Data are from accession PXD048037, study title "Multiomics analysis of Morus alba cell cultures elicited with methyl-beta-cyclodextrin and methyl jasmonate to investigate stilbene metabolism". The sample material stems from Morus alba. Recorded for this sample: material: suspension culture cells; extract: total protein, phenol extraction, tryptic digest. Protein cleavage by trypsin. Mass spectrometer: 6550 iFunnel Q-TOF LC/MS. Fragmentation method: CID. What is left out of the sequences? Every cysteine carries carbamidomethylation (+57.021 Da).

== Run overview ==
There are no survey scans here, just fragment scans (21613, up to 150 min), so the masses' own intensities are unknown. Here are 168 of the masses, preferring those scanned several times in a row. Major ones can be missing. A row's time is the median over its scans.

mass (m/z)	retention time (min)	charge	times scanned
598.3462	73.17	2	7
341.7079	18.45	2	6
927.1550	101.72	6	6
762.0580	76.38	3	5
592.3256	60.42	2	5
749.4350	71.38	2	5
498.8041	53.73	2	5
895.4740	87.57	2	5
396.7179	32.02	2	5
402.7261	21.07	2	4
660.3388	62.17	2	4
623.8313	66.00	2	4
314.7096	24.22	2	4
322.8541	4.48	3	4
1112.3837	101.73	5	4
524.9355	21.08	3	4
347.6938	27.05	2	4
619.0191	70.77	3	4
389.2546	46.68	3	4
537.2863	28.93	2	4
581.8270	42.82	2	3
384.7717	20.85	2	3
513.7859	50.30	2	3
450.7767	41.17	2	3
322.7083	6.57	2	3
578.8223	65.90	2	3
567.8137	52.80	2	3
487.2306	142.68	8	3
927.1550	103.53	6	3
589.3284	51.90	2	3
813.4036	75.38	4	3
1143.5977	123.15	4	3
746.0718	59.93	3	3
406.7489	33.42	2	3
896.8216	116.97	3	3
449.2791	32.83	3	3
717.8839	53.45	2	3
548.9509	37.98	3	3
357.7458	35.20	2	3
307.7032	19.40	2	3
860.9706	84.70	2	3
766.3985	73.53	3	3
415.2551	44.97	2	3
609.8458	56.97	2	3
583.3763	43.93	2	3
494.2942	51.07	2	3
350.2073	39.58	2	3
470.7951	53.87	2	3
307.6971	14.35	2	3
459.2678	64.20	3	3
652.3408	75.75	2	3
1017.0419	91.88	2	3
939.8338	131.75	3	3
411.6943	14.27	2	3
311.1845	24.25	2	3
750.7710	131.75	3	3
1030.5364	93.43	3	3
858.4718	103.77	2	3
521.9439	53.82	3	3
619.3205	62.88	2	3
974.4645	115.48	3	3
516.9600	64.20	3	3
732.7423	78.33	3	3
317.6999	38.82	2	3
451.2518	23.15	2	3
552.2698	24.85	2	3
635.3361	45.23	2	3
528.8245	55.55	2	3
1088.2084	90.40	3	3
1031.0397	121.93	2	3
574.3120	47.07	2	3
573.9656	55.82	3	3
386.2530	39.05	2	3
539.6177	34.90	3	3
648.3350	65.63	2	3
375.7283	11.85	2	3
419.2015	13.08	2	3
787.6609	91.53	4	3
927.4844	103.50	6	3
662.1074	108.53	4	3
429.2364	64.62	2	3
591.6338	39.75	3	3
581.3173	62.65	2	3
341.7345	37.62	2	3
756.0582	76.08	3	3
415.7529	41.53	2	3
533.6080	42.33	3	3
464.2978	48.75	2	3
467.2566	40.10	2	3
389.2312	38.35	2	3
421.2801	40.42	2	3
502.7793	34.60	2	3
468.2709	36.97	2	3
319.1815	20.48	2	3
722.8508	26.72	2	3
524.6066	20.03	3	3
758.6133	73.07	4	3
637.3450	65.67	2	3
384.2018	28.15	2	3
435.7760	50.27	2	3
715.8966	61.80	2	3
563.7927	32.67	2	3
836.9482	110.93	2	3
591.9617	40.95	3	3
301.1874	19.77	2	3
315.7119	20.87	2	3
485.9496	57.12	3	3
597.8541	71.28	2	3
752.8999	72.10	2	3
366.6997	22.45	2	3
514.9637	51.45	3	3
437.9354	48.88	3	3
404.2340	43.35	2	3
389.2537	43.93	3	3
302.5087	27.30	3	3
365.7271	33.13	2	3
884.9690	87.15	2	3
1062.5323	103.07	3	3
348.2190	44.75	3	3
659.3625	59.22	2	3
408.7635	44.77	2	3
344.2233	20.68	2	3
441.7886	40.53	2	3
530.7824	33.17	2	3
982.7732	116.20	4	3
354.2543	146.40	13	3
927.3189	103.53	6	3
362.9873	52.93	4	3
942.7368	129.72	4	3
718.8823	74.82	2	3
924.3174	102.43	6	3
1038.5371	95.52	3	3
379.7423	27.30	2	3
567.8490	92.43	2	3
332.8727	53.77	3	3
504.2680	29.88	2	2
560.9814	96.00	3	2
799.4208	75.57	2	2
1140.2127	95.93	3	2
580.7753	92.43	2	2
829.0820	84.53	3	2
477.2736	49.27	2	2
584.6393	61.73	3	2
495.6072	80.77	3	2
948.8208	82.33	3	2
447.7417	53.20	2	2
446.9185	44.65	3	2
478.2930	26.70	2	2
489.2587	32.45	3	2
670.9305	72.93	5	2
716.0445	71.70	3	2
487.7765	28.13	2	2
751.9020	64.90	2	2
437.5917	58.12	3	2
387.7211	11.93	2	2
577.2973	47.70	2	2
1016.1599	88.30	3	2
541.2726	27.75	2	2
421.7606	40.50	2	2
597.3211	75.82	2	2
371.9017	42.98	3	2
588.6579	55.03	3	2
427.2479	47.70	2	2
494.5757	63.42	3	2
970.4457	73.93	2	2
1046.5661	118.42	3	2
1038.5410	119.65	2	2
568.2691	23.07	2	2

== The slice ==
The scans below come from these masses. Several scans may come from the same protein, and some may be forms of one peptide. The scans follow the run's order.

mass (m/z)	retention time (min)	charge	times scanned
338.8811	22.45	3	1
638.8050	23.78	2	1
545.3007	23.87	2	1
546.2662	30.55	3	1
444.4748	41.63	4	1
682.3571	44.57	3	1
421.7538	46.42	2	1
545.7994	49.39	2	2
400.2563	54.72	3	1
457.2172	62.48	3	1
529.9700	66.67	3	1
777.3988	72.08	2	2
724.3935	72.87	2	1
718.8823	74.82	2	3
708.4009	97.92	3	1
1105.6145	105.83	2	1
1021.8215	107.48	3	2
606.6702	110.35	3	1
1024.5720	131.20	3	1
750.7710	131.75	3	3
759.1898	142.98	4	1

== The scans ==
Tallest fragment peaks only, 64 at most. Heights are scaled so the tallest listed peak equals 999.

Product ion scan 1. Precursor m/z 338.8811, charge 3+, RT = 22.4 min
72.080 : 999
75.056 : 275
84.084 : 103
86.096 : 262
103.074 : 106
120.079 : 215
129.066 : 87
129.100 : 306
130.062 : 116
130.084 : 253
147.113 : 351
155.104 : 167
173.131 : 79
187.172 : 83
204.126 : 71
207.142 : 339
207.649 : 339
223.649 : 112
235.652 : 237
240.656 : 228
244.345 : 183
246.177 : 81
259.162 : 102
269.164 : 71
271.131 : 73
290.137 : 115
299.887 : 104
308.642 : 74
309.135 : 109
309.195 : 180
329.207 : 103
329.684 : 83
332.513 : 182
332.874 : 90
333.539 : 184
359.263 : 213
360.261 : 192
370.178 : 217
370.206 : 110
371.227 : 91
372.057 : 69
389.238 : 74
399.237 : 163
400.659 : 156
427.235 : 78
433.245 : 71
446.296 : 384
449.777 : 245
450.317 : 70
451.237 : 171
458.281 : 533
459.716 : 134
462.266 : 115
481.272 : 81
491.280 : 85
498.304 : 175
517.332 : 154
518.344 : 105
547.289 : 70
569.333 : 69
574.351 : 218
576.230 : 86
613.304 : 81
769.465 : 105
Suggested sequence: VKNVGASLVK, almost certain
From: Chaperonin CPN60-2 (L484_015157, W9SB24, Morus notabilis)
Interpreted peaks:
  72.08 imm V
  86.10 imm L/I
  129.10 y1-H2O
  130.08 y1-NH3
  147.11 y1
  223.65 y4^2
  246.18 y2
  332.87 precursor-H2O^3
  359.26 y3
  371.23 int(ASLV)
  446.30 y4
  449.78 y9-NH3^2
  458.28 y9^2
  481.27 b5-NH3
  498.30 b5
  517.33 y5
  569.33 b6
  574.35 y6
  769.47 b8

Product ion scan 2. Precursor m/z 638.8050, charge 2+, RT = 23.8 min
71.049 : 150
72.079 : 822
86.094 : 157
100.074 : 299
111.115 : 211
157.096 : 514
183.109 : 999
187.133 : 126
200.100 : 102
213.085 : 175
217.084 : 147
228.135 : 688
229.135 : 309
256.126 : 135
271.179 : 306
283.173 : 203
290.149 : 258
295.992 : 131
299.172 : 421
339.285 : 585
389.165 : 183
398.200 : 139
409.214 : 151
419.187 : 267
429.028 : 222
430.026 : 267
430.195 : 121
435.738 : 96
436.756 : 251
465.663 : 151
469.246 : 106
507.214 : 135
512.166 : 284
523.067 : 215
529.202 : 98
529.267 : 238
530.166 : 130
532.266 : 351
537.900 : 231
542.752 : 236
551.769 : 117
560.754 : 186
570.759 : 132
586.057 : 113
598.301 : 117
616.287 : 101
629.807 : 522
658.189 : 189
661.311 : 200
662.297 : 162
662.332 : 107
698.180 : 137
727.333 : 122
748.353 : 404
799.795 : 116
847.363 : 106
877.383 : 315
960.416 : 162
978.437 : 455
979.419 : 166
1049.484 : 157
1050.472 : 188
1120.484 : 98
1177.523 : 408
Suggested sequence: VGAATESELEDR, almost certain
From: RuBisCO large subunit-binding protein subunit alpha (L484_007494, W9SAI5, Morus notabilis)
Interpreted peaks:
  72.08 imm V
  86.09 imm L/I
  157.10 b2
  228.14 b3
  290.15 y2
  299.17 b4
  389.17 int(ATES)
  419.19 y3
  430.20 y7-H2O^2
  529.27 b6
  532.27 y4
  560.75 y10^2
  616.29 b7
  629.81 precursor-H2O^2
  661.31 y5
  727.33 b8-H2O
  748.35 y6
  877.38 y7
  960.42 y8-H2O
  978.44 y8
  1049.48 y9
  1177.52 y11

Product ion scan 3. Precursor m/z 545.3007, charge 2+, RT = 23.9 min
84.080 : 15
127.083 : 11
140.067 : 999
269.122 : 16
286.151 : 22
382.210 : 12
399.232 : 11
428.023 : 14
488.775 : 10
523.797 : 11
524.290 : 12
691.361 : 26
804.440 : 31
Suggested sequence: [Carbamyl]-NKITITNDK, less likely or NK[Carbamyl]ITITNDK, less likely
The fragments leave the site open.
From: Heat shock 70 kDa protein 4 (L484_026318, W9R8D4, Morus notabilis), if the peptide is right
Interpreted peaks, assuming the first:
  84.08 imm K-NH3
  269.12 b2-NH3
  286.15 b2
  382.21 b3-NH3
  399.23 b3
  691.36 y6
  804.44 y7

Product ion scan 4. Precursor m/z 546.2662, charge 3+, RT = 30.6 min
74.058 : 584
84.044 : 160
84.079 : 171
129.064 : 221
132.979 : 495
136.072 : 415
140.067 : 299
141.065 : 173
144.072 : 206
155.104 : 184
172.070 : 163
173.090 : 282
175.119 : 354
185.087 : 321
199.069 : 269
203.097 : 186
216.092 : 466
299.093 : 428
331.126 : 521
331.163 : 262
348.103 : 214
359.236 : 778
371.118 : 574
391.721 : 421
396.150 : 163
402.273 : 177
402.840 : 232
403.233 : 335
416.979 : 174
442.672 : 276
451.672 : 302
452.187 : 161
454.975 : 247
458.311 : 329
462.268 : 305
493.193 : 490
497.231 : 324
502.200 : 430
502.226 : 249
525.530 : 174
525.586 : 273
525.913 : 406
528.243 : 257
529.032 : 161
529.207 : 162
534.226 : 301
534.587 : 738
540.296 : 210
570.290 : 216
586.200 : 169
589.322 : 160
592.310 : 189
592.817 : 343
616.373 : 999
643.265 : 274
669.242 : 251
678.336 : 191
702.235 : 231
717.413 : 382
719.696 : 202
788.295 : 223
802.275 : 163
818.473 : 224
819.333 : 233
Suggested sequence: TNDSAGDGTTTASVLAR, highly likely
From: RuBisCO large subunit-binding protein subunit alpha (L484_007494, W9SAI5, Morus notabilis)
Interpreted peaks:
  175.12 y1
  199.07 b2-NH3
  331.13 b3
  359.24 y3
  458.31 y4
  616.37 y6
  717.41 y7
  802.28 b9-NH3
  818.47 y8

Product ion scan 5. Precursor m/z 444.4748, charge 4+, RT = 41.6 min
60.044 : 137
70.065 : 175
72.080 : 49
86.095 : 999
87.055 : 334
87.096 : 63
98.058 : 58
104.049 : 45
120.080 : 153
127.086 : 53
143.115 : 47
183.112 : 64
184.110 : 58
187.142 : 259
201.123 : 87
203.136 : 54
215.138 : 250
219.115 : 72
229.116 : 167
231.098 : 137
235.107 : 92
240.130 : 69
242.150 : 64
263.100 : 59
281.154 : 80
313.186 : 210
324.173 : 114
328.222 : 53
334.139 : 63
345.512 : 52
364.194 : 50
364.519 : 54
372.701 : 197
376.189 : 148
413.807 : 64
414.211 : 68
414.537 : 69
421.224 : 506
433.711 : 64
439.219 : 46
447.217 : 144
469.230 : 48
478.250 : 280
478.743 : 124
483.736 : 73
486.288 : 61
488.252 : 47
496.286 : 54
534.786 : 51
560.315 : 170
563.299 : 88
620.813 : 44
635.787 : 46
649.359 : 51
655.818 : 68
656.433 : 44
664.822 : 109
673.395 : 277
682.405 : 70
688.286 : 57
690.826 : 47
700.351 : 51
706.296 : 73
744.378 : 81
Suggested sequence: unknown

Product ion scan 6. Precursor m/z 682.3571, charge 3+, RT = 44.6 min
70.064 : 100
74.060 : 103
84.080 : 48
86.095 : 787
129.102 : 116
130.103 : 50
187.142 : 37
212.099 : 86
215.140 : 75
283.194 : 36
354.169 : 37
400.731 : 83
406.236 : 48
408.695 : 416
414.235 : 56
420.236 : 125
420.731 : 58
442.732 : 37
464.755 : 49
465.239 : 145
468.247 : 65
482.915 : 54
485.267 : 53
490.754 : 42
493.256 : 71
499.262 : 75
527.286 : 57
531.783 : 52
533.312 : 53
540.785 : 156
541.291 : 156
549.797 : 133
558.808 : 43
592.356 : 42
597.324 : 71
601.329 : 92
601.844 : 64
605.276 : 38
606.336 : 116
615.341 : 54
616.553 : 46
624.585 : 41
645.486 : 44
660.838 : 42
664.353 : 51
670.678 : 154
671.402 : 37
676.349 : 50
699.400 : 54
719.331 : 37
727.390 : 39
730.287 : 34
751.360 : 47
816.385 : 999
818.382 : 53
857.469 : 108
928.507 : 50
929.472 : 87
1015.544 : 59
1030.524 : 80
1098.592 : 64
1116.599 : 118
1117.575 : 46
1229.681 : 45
Suggested sequence: KQDITITGASTLPNDEVSR, almost certain
From: Stromal 70 kDa heat shock-related protein (L484_002330, W9R0D5, Morus notabilis)
Interpreted peaks:
  70.06 imm P
  74.06 imm T
  84.08 imm K-NH3
  86.10 imm L/I
  215.14 int(IT)
  400.73 b7^2
  408.70 y7^2
  420.24 b8-H2O^2
  420.73 b8-NH3^2
  464.76 b9^2
  465.24 y8^2
  468.25 b4-NH3
  485.27 b4
  499.26 b10-H2O^2
  549.80 b11-H2O^2
  558.81 b11^2
  606.34 b12-H2O^2
  615.34 b12^2
  676.35 precursor-H2O^3
  699.40 b6
  719.33 y6
  816.39 y7
  857.47 b8
  928.51 b9
  929.47 y8
  1015.54 b10
  1030.52 y9
  1098.59 b11-H2O
  1116.60 b11
  1229.68 b12

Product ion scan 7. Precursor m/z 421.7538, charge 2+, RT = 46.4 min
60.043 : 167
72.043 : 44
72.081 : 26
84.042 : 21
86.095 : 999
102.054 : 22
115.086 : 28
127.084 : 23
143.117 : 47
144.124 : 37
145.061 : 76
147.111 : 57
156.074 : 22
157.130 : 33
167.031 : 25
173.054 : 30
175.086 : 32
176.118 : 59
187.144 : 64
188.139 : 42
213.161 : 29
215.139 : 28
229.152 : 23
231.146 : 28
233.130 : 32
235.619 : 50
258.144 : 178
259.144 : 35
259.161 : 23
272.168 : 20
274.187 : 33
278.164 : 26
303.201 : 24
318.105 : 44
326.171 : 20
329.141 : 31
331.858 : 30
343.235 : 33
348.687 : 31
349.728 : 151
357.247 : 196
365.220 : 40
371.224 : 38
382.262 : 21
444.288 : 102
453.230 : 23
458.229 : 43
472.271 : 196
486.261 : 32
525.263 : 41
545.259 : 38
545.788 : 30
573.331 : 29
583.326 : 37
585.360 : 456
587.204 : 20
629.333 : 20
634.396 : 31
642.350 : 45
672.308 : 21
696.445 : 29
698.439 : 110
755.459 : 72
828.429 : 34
Suggested sequence: SGIIDPLK, almost certain
From: Chaperonin CPN60-2 (L484_015157, W9SB24, Morus notabilis)
Interpreted peaks:
  60.04 a1
  86.10 imm L/I
  145.06 b2
  147.11 y1
  258.14 b3
  326.17 int(IDP)
  349.73 y6^2
  357.25 y3
  371.22 b4
  472.27 y4
  486.26 b5
  585.36 y5
  698.44 y6
  755.46 y7

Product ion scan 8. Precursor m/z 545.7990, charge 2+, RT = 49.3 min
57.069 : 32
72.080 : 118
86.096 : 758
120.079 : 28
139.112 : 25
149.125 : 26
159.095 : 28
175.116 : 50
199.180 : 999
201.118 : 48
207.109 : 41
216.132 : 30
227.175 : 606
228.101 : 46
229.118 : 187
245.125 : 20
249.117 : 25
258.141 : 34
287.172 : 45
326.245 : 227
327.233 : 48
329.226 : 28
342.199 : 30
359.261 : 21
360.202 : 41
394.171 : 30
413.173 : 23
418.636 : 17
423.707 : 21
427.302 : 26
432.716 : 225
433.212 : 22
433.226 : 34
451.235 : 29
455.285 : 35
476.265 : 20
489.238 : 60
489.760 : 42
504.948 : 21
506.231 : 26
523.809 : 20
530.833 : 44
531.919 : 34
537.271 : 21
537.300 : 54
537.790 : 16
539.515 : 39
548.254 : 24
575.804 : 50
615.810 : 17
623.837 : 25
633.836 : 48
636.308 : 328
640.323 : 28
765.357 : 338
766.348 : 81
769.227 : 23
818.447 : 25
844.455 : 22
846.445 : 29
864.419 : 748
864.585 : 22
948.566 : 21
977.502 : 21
Suggested sequence: LIVEFENAR, almost certain
From: RuBisCO large subunit-binding protein subunit alpha (L484_007494, W9SAI5, Morus notabilis)
Interpreted peaks:
  72.08 imm V
  86.10 imm L/I
  120.08 imm F
  175.12 y1
  199.18 a2
  227.18 b2
  229.12 int(VE)
  245.13 y4^2
  326.25 b3
  342.20 int(IVE)
  360.20 y3
  423.71 y7-H2O^2
  432.72 y7^2
  455.29 b4
  489.24 y4
  636.31 y5
  765.36 y6
  864.42 y7
  977.50 y8

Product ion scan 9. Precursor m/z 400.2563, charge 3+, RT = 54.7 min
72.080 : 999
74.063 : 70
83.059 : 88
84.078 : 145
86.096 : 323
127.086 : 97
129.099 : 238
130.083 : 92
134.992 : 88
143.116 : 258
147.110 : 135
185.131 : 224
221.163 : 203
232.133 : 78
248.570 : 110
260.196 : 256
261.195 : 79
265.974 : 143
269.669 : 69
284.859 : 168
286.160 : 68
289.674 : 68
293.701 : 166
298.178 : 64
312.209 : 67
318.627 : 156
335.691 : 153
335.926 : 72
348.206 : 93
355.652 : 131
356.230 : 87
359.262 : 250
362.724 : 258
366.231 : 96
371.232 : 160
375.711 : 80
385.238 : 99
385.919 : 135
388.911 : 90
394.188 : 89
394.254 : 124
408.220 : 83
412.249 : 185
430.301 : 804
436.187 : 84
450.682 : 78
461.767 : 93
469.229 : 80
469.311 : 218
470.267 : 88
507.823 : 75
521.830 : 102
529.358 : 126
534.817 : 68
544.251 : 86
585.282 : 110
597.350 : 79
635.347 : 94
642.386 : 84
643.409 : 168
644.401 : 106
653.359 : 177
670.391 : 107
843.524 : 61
Suggested sequence: IAK[Carbamyl]LSGGVAVIK, about even or [Carbamyl]-IAKLSGGVAVIK, less likely or [Carbamyl]-LAKLSGGVAVLK, less likely
From: Chaperonin CPN60-2 (L484_015157, W9SB24, Morus notabilis)
Interpreted peaks, assuming the first:
  72.08 imm V
  86.10 imm L/I
  147.11 y1
  185.13 b2
  260.20 y2
  269.67 b5-H2O^2
  293.70 y6^2
  298.18 b6-H2O^2
  356.23 b3
  359.26 y3
  385.24 b8^2
  394.25 precursor-H2O^3
  430.30 y4
  461.77 b10-NH3^2
  469.31 b4
  507.82 y10^2
  534.82 y11-NH3^2
  643.41 y7
  653.36 b7-NH3
  670.39 b7
  843.52 y9

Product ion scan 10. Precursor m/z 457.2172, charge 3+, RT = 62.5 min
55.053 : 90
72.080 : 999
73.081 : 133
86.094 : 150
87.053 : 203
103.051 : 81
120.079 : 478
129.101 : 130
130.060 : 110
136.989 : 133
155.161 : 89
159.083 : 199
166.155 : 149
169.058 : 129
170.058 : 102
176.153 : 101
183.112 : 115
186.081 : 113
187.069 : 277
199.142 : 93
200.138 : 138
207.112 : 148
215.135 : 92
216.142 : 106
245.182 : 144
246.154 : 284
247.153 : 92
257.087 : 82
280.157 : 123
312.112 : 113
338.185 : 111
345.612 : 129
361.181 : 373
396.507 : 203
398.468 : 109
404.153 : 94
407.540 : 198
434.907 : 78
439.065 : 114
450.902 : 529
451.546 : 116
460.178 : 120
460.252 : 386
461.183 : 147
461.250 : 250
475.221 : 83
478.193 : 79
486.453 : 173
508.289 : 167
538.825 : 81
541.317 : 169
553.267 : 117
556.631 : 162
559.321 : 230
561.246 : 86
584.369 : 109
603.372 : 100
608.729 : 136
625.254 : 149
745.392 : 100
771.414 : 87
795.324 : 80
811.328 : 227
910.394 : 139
Suggested sequence: DAFSGFGEVVDAR, almost certain
From: Glycine-rich RNA-binding protein 2 (L484_002067, W9R7J8, Morus notabilis)
Interpreted peaks:
  72.08 imm V
  120.08 imm F
  169.06 b2-H2O
  187.07 b2
  246.15 y2
  361.18 y3
  451.55 precursor-NH3^3
  460.18 b5-H2O
  460.25 y4
  478.19 b5
  541.32 y5-H2O
  559.32 y5
  625.25 b6
  745.39 y7
  811.33 b8
  910.39 b9

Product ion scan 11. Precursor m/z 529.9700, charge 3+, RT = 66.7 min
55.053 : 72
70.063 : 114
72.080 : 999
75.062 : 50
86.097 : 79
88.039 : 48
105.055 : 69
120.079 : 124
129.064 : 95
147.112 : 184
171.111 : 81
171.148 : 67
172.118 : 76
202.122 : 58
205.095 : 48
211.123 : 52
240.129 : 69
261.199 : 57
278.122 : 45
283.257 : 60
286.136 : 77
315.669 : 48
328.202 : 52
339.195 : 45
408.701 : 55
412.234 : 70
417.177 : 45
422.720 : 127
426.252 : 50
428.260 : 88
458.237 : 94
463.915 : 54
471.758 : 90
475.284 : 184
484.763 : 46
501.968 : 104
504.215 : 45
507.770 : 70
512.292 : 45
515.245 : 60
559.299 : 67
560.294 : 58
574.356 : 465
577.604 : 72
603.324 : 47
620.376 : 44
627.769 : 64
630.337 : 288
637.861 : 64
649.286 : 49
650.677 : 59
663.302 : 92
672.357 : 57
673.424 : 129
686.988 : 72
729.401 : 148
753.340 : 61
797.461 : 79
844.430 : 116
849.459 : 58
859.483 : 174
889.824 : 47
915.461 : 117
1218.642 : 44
Suggested sequence: RGITMAVDAVVTNLK, almost certain
From: Chaperonin CPN60-2 (L484_015157, W9SB24, Morus notabilis)
Interpreted peaks:
  72.08 imm V
  86.10 imm L/I
  88.04 imm D
  147.11 y1
  171.11 int(GI)
  286.14 int(AVD)
  315.67 b6^2
  417.18 int(MAVD)
  422.72 b8^2
  428.26 b4
  458.24 b9^2
  475.28 y4
  507.77 b10^2
  559.30 b5
  574.36 y5
  630.34 b6
  673.42 y6
  729.40 b7
  844.43 b8
  859.48 y8
  915.46 b9

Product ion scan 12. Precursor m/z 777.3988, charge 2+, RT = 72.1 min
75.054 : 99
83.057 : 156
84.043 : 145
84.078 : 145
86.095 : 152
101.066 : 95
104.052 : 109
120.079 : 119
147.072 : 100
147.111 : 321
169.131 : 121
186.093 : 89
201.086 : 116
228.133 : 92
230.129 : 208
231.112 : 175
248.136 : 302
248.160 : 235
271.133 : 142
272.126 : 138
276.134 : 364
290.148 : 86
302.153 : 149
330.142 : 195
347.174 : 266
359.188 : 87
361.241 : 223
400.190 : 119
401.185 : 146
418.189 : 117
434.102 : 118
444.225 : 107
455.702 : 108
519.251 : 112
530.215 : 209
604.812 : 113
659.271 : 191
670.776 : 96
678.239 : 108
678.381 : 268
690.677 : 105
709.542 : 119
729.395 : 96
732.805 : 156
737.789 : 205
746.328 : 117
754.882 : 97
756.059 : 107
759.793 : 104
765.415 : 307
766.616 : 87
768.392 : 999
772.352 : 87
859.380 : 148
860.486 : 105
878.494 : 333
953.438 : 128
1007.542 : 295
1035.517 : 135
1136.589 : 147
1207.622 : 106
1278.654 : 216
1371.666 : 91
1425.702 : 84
Suggested sequence: QFAAEEISSMVLTK, almost certain
From: a variant or close relative of Heat shock 70 kDa protein 4 (L484_026318, W9R8D4, Morus notabilis)
Interpreted peaks:
  84.04 imm E-H2O
  86.10 imm L/I
  104.05 imm M
  120.08 imm F
  147.11 y1
  201.09 int(AE)
  248.14 a2
  248.16 y2
  272.13 int(AAE)
  276.13 b2
  290.15 int(FAA)
  330.14 b3-NH3
  347.17 b3
  361.24 y3
  400.19 b4-H2O
  401.19 b4-NH3
  530.22 b5-NH3
  659.27 b6-NH3
  678.38 y6
  765.42 y7
  768.39 precursor-H2O^2
  772.35 b7-NH3
  859.38 b8-NH3
  860.49 y8-H2O
  878.49 y8
  1007.54 y9
  1136.59 y10
  1207.62 y11
  1278.65 y12
  1425.70 y13

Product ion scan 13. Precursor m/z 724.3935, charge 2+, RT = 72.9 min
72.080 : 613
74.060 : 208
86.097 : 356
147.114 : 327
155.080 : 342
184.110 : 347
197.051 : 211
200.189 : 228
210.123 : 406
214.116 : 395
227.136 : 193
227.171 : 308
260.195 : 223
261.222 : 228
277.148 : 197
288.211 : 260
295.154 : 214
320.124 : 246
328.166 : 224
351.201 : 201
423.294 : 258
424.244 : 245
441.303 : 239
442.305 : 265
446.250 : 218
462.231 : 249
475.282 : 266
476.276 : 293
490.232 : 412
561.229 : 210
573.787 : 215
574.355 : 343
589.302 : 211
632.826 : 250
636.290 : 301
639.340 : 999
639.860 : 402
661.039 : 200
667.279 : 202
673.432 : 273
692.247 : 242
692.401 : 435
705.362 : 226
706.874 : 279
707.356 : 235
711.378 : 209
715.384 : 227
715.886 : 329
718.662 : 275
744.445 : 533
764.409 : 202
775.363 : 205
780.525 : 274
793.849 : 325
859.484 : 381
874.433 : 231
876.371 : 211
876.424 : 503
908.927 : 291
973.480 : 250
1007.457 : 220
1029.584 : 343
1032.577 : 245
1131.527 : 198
Compared with scan 11, this peptide measures about 140.12 Da lighter. Shared peaks include that scan's y1, y4, y5, y6 and y8. Shifted by that mass: scan 11's b6 to 490.23 (b5 here), b9 to 775.36 (b8 here).
Suggested sequence: GITM[Oxidation]AVDAVVTNLK, almost certain
From: Chaperonin CPN60-2 (L484_015157, W9SB24, Morus notabilis)
Interpreted peaks:
  72.08 imm V
  74.06 imm T
  86.10 imm L/I
  147.11 y1
  260.20 y2
  320.12 int(TM[Oxidation]A)
  475.28 y4
  490.23 b5
  574.36 y5
  589.30 b6
  639.34 y12^2
  673.43 y6
  715.38 precursor-H2O^2
  715.89 precursor-NH3^2
  775.36 b8
  859.48 y8
  874.43 b9
  1029.58 y10

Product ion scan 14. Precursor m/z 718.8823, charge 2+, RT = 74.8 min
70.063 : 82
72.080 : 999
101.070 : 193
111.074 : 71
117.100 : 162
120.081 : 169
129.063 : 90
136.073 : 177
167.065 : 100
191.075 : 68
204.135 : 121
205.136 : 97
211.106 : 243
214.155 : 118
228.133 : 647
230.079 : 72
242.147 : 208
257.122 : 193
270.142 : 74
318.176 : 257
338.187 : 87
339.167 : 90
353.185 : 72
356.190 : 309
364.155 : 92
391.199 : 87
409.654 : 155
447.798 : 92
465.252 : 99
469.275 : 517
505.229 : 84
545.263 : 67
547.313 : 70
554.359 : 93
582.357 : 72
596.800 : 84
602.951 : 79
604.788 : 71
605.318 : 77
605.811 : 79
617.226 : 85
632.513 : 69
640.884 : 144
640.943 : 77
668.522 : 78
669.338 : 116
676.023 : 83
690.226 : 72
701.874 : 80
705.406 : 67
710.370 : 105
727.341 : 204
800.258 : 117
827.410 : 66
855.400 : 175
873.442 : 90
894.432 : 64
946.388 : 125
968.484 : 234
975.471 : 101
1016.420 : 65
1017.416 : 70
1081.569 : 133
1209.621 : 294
Suggested sequence: VQQLLQDFFNGK, almost certain
From: Heat shock 70 kDa protein 4 (L484_026318, W9R8D4, Morus notabilis)
Interpreted peaks:
  72.08 imm V
  101.07 imm Q
  120.08 imm F
  204.14 y2
  211.11 b2-NH3
  214.16 int(QL-CO)
  228.13 b2
  242.15 int(QL)
  257.12 int(QQ)
  318.18 y3
  338.19 b3-H2O
  339.17 b3-NH3
  356.19 b3
  465.25 y4
  469.28 b4
  582.36 b5
  596.80 y10-NH3^2
  605.32 y10^2
  669.34 y11^2
  710.37 precursor-NH3^2
  727.34 y6
  855.40 y7
  968.48 y8
  1081.57 y9
  1209.62 y10

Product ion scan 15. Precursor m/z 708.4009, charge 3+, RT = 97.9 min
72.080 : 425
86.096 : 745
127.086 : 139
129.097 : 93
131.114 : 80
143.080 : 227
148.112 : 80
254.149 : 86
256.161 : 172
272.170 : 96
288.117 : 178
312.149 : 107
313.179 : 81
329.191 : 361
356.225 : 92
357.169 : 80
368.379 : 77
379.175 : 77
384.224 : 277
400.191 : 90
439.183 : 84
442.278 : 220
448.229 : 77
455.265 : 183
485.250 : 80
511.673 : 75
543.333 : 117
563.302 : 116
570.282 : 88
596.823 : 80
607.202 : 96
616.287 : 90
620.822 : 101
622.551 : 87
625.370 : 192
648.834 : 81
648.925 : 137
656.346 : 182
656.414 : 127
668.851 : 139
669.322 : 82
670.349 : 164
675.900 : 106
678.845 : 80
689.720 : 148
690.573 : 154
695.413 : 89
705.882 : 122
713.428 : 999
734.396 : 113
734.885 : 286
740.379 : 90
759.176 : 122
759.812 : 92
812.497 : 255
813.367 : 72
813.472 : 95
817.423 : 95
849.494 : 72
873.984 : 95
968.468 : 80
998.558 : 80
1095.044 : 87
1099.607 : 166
Suggested sequence: AALQAGIDK[Carbamyl]LTDAVGLTLGPR, highly likely
From: RuBisCO large subunit-binding protein subunit alpha (L484_007494, W9SAI5, Morus notabilis)
Interpreted peaks:
  72.08 imm V
  86.10 imm L/I
  143.08 b2
  256.16 b3
  272.17 y2
  288.12 int(TDA)
  329.19 y3
  356.23 a4
  384.22 b4
  442.28 y4
  455.27 b5
  543.33 y5
  620.82 b12^2
  625.37 b7
  656.35 b13^2
  656.41 y6
  695.41 y7-H2O
  705.88 b14^2
  713.43 y7
  734.40 b15^2
  740.38 b8
  812.50 y8
  998.56 y10
  1099.61 y11

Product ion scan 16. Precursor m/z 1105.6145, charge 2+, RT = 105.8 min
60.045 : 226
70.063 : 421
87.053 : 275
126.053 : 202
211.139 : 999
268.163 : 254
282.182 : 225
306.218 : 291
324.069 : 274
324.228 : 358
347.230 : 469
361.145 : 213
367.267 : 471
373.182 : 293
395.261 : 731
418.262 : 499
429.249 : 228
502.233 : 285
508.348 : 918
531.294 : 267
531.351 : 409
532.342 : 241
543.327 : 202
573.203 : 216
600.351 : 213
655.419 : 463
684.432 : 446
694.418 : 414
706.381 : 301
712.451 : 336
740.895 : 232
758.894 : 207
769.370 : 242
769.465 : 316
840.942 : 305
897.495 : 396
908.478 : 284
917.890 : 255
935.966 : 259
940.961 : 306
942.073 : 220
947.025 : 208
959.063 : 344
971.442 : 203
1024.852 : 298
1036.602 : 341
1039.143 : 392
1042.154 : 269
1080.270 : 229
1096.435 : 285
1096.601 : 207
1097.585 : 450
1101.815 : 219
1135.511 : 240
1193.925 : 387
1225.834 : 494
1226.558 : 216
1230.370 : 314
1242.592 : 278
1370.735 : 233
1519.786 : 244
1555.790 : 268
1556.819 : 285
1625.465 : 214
Suggested sequence: unknown

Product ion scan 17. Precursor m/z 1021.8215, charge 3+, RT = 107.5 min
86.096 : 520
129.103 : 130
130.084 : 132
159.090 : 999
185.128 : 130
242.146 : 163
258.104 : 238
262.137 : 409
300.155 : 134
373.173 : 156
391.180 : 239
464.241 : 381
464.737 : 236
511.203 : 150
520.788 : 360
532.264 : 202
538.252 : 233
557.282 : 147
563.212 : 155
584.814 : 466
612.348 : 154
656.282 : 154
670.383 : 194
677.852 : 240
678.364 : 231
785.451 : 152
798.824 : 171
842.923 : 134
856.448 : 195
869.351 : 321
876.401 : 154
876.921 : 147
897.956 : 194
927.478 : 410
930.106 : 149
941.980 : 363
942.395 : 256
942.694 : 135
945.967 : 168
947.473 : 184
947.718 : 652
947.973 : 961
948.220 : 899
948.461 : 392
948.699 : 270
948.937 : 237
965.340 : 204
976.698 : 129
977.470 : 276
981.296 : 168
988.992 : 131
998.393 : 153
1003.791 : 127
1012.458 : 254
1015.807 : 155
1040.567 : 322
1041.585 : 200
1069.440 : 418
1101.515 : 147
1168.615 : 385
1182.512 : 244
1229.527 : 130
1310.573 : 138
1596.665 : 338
Suggested sequence: KIEDAIDAAIQWLDGNQLAESDEFEDK, almost certain
From: Heat shock 70 kDa protein 4 (L484_026318, W9R8D4, Morus notabilis)
Interpreted peaks:
  86.10 imm L/I
  129.10 y1-H2O
  130.08 y1-NH3
  159.09 imm W
  185.13 int(AI)
  262.14 y2
  300.16 int(DAI)
  373.17 y3-H2O
  391.18 y3
  464.24 b9^2
  520.79 b10^2
  538.25 y4
  557.28 b5
  584.81 b11^2
  670.38 b6
  677.85 b12^2
  798.82 y14^2
  856.45 b8
  869.35 y7
  927.48 b9
  988.99 b18-H2O^2
  998.39 y8
  1012.46 y17^2
  1015.81 precursor-H2O^3
  1040.57 b10
  1069.44 y9
  1168.62 b11
  1182.51 y10
  1310.57 y11
  1596.67 y14

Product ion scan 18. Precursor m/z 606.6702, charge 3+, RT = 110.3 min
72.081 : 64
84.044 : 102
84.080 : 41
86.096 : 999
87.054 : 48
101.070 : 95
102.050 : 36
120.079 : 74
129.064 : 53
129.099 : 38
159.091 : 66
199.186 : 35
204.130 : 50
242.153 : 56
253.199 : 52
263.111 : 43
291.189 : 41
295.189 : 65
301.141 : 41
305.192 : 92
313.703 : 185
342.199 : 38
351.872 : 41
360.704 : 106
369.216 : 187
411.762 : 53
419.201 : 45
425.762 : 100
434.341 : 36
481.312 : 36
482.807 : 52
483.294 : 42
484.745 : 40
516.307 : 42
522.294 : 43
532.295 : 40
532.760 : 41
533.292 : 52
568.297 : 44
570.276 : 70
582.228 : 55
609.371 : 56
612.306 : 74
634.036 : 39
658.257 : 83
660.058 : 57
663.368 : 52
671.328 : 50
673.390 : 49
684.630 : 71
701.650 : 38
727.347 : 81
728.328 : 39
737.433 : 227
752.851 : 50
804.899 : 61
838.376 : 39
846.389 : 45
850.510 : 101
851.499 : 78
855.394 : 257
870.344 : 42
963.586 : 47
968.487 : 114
Relative to scan 14, the neutral mass is about 381.24 Da heavier. Recurring here: scan 14's y2, y6, y7 and y8. Moved by the same mass: that scan's b2 to 609.37 (b5 here), b3 to 737.43 (b6 here), b4 to 850.51 (b7 here), b5 to 963.59 (b8 here).
Suggested sequence: [Carbamyl]-IPKVQQLLQDFFNGK, more likely than not or IPK[Carbamyl]VQQLLQDFFNGK, less likely
The fragments leave the site open.
From: Heat shock 70 kDa protein 4 (L484_026318, W9R8D4, Morus notabilis), if the peptide is right
Interpreted peaks, assuming the first:
  72.08 imm V
  84.04 imm Q-NH3
  84.08 imm K-NH3
  86.10 imm L/I
  87.05 imm N
  101.07 imm Q
  120.08 imm F
  204.13 y2
  305.19 b5^2
  360.70 b6-NH3^2
  369.22 b6^2
  419.20 y7-H2O^2
  425.76 b7^2
  481.31 b4
  483.29 int(QQLL)
  484.75 y8^2
  609.37 b5
  612.31 y5
  727.35 y6
  737.43 b6
  838.38 y7-NH3
  850.51 b7
  855.39 y7
  963.59 b8
  968.49 y8

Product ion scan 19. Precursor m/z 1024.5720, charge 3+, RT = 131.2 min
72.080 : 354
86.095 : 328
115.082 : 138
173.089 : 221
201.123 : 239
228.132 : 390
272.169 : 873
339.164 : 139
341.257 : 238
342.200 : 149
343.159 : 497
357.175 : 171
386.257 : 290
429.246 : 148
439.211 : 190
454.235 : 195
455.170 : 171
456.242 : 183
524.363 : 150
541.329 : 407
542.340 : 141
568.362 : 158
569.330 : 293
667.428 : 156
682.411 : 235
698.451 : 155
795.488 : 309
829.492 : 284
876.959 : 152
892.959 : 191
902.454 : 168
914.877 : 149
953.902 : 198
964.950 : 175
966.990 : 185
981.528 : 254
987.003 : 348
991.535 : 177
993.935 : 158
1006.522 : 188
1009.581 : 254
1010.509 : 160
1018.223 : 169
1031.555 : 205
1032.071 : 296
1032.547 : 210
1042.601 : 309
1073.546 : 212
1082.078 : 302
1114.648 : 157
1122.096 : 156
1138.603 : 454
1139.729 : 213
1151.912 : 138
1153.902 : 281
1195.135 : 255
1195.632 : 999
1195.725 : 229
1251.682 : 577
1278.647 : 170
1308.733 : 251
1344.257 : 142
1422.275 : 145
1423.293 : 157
Suggested sequence: VQDLLLLDVTPLSLGIETAGGVMTVLIPR plus a potassium ion in place of a proton (+37.956 Da), site not determined, less likely or VQDLLLLDVTPLSLGLETAGGVMTVLIPR and a potassium ion in place of a proton (+37.956 Da), position not fixed by the fragments, less likely
Leucine and isoleucine cannot be told apart here.
From: Heat shock 70 kDa protein 4 (L484_026318, W9R8D4, Morus notabilis), if the peptide is right
Interpreted peaks, assuming the first:
  72.08 imm V
  86.10 imm L/I
  201.12 int(VT)
  228.13 b2
  272.17 y2
  342.20 int(DLL)
  343.16 b3
  357.18 int(QDL)
  439.21 b4-NH3
  456.24 b4
  541.33 a5
  569.33 b5
  682.41 b6
  698.45 y6
  795.49 b7
  829.49 y7
  981.53 y19^2
  991.54 y28^3
  1009.58 b9
  1042.60 y10
  1195.63 y23^2
  1308.73 y25^2

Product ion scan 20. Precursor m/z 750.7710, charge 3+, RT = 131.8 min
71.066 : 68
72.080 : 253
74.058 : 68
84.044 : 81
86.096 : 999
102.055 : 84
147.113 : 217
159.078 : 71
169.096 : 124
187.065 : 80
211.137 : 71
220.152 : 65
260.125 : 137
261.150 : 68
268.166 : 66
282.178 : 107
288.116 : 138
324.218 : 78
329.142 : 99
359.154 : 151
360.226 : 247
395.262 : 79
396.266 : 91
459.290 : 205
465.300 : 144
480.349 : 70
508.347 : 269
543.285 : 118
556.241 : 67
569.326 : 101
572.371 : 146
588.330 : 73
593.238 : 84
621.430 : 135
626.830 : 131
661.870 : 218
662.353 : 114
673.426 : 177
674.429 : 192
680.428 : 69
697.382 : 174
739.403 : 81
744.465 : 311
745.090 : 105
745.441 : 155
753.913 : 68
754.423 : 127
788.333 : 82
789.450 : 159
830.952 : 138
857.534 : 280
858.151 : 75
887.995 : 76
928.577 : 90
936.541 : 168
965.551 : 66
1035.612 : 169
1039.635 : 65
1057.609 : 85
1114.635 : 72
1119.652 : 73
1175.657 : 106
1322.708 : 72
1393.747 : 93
Suggested sequence: APLLIIGED[Methyl]VTGEALATLVVNK, about even or APLLIIGE[Methyl]DVTGEALATLVVNK, less likely
The fragments leave the site open.
From: RuBisCO large subunit-binding protein subunit alpha (L484_007494, W9SAI5, Morus notabilis)
Interpreted peaks, assuming the first:
  72.08 imm V
  74.06 y1^2
  84.04 imm E-H2O
  86.10 imm L/I
  102.06 imm E
  147.11 y1
  169.10 b2
  261.15 y2
  282.18 b3
  288.12 int(TGE)
  359.15 int(TGEA)
  360.23 y3
  395.26 b4
  459.29 y4
  480.35 a5
  508.35 b5
  572.37 y5
  621.43 b6
  673.43 y6
  744.47 y7
  745.09 precursor-NH3^3
  857.53 y8
  928.58 y9
  936.54 b9
  1035.61 b10
  1039.64 y10-H2O
  1057.61 y10
  1114.64 y11
  1175.66 b12-H2O
  1322.71 b13
  1393.75 b14

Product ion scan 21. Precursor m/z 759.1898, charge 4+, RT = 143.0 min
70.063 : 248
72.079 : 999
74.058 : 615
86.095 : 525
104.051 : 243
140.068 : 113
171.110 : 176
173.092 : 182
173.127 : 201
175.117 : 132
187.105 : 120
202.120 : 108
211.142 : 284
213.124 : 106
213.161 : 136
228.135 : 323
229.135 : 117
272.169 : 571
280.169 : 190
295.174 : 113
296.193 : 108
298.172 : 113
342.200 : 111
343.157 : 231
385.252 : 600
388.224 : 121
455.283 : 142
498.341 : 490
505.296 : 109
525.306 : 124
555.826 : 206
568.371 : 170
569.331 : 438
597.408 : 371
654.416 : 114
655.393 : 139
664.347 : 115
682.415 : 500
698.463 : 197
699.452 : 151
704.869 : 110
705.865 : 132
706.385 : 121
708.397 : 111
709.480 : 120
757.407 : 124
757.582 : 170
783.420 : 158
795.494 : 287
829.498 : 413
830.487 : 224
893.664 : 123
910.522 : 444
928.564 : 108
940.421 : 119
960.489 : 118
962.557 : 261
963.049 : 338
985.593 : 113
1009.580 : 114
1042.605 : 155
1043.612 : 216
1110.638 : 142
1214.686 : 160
Suggested sequence: VQDLLLLDVTPLSLGIETAGGVMTVLIPR, about even or VQDLLLLDVTPLSLGLETAGGVMTVLIPR, about even
Leucine and isoleucine cannot be told apart here.
From: Heat shock 70 kDa protein 4 (L484_026318, W9R8D4, Morus notabilis)
Interpreted peaks, assuming the first:
  70.06 imm P
  72.08 imm V
  86.10 imm L/I
  104.05 imm M
  173.09 int(TA)
  175.12 y1
  211.14 int(PL)
  213.16 int(VL)
  228.14 b2
  272.17 y2
  342.20 int(DLL)
  343.16 b3
  385.25 y3
  455.28 int(DLLL)
  498.34 y4
  569.33 b5
  597.41 y5
  654.42 a6
  682.42 b6
  698.46 y6
  795.49 b7
  829.50 y7
  910.52 b8
  928.56 y8
  962.56 y19^2
  985.59 y9
  1009.58 b9
  1042.61 y10
  1110.64 b10
  1214.69 y12

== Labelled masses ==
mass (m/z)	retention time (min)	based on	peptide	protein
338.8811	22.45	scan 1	VKNVGASLVK	Chaperonin CPN60-2 (W9SB24)
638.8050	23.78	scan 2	VGAATESELEDR	RuBisCO large subunit-binding protein subunit alpha (W9SAI5)
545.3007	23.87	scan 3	[Carbamyl]-NKITITNDK (only a guess)	Heat shock 70 kDa protein 4 (W9R8D4), if the peptide is right
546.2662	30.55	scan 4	TNDSAGDGTTTASVLAR	RuBisCO large subunit-binding protein subunit alpha (W9SAI5)
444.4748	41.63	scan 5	unknown	-
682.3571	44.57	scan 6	KQDITITGASTLPNDEVSR	Stromal 70 kDa heat shock-related protein (W9R0D5)
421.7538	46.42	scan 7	SGIIDPLK	Chaperonin CPN60-2 (W9SB24)
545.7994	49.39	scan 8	LIVEFENAR	RuBisCO large subunit-binding protein subunit alpha (W9SAI5)
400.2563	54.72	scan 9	IAK[Carbamyl]LSGGVAVIK (site uncertain)	Chaperonin CPN60-2 (W9SB24)
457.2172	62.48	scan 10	DAFSGFGEVVDAR	Glycine-rich RNA-binding protein 2 (W9R7J8)
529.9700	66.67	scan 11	RGITMAVDAVVTNLK	Chaperonin CPN60-2 (W9SB24)
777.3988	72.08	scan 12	QFAAEEISSMVLTK	a variant or close relative of Heat shock 70 kDa protein 4 (W9R8D4)
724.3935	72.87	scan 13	GITM[Oxidation]AVDAVVTNLK	Chaperonin CPN60-2 (W9SB24)
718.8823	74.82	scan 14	VQQLLQDFFNGK	Heat shock 70 kDa protein 4 (W9R8D4)
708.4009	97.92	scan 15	AALQAGIDK[Carbamyl]LTDAVGLTLGPR	RuBisCO large subunit-binding protein subunit alpha (W9SAI5)
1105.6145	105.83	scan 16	unknown	-
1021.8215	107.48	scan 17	KIEDAIDAAIQWLDGNQLAESDEFEDK	Heat shock 70 kDa protein 4 (W9R8D4)
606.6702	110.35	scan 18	[Carbamyl]-IPKVQQLLQDFFNGK (uncertain)	Heat shock 70 kDa protein 4 (W9R8D4), if the peptide is right
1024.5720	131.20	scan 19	VQDLLLLDVTPLSLGIETAGGVMTVLIPR with a potassium ion in place of a proton (+37.956 Da) (unlocalised) (only a guess)	Heat shock 70 kDa protein 4 (W9R8D4), if the peptide is right
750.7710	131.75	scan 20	APLLIIGED[Methyl]VTGEALATLVVNK (site uncertain)	RuBisCO large subunit-binding protein subunit alpha (W9SAI5)
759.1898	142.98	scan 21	VQDLLLLDVTPLSLGIETAGGVMTVLIPR (I or L uncertain)	Heat shock 70 kDa protein 4 (W9R8D4)

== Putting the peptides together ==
- Scans 1, 7, 9, 11 and 13: 5 peptides of Chaperonin CPN60-2 (L484_015157, W9SB24, Morus notabilis). These scans cover residues 97-106, 149-163, 400-411 and 523-530 of its 574 residues.
- Scans 2, 4, 8, 15 and 20: 5 peptides of RuBisCO large subunit-binding protein subunit alpha (L484_007494, W9SAI5, Morus notabilis). These scans cover residues 58-78, 124-140, 254-262, 288-309 and 424-435 of its 585 residues.
- Scans 12, 14, 17 and 21: 4 peptides of Heat shock 70 kDa protein 4 (L484_026318, W9R8D4, Morus notabilis) or of its close relatives. Scans 3, 18 and 19 may belong here too.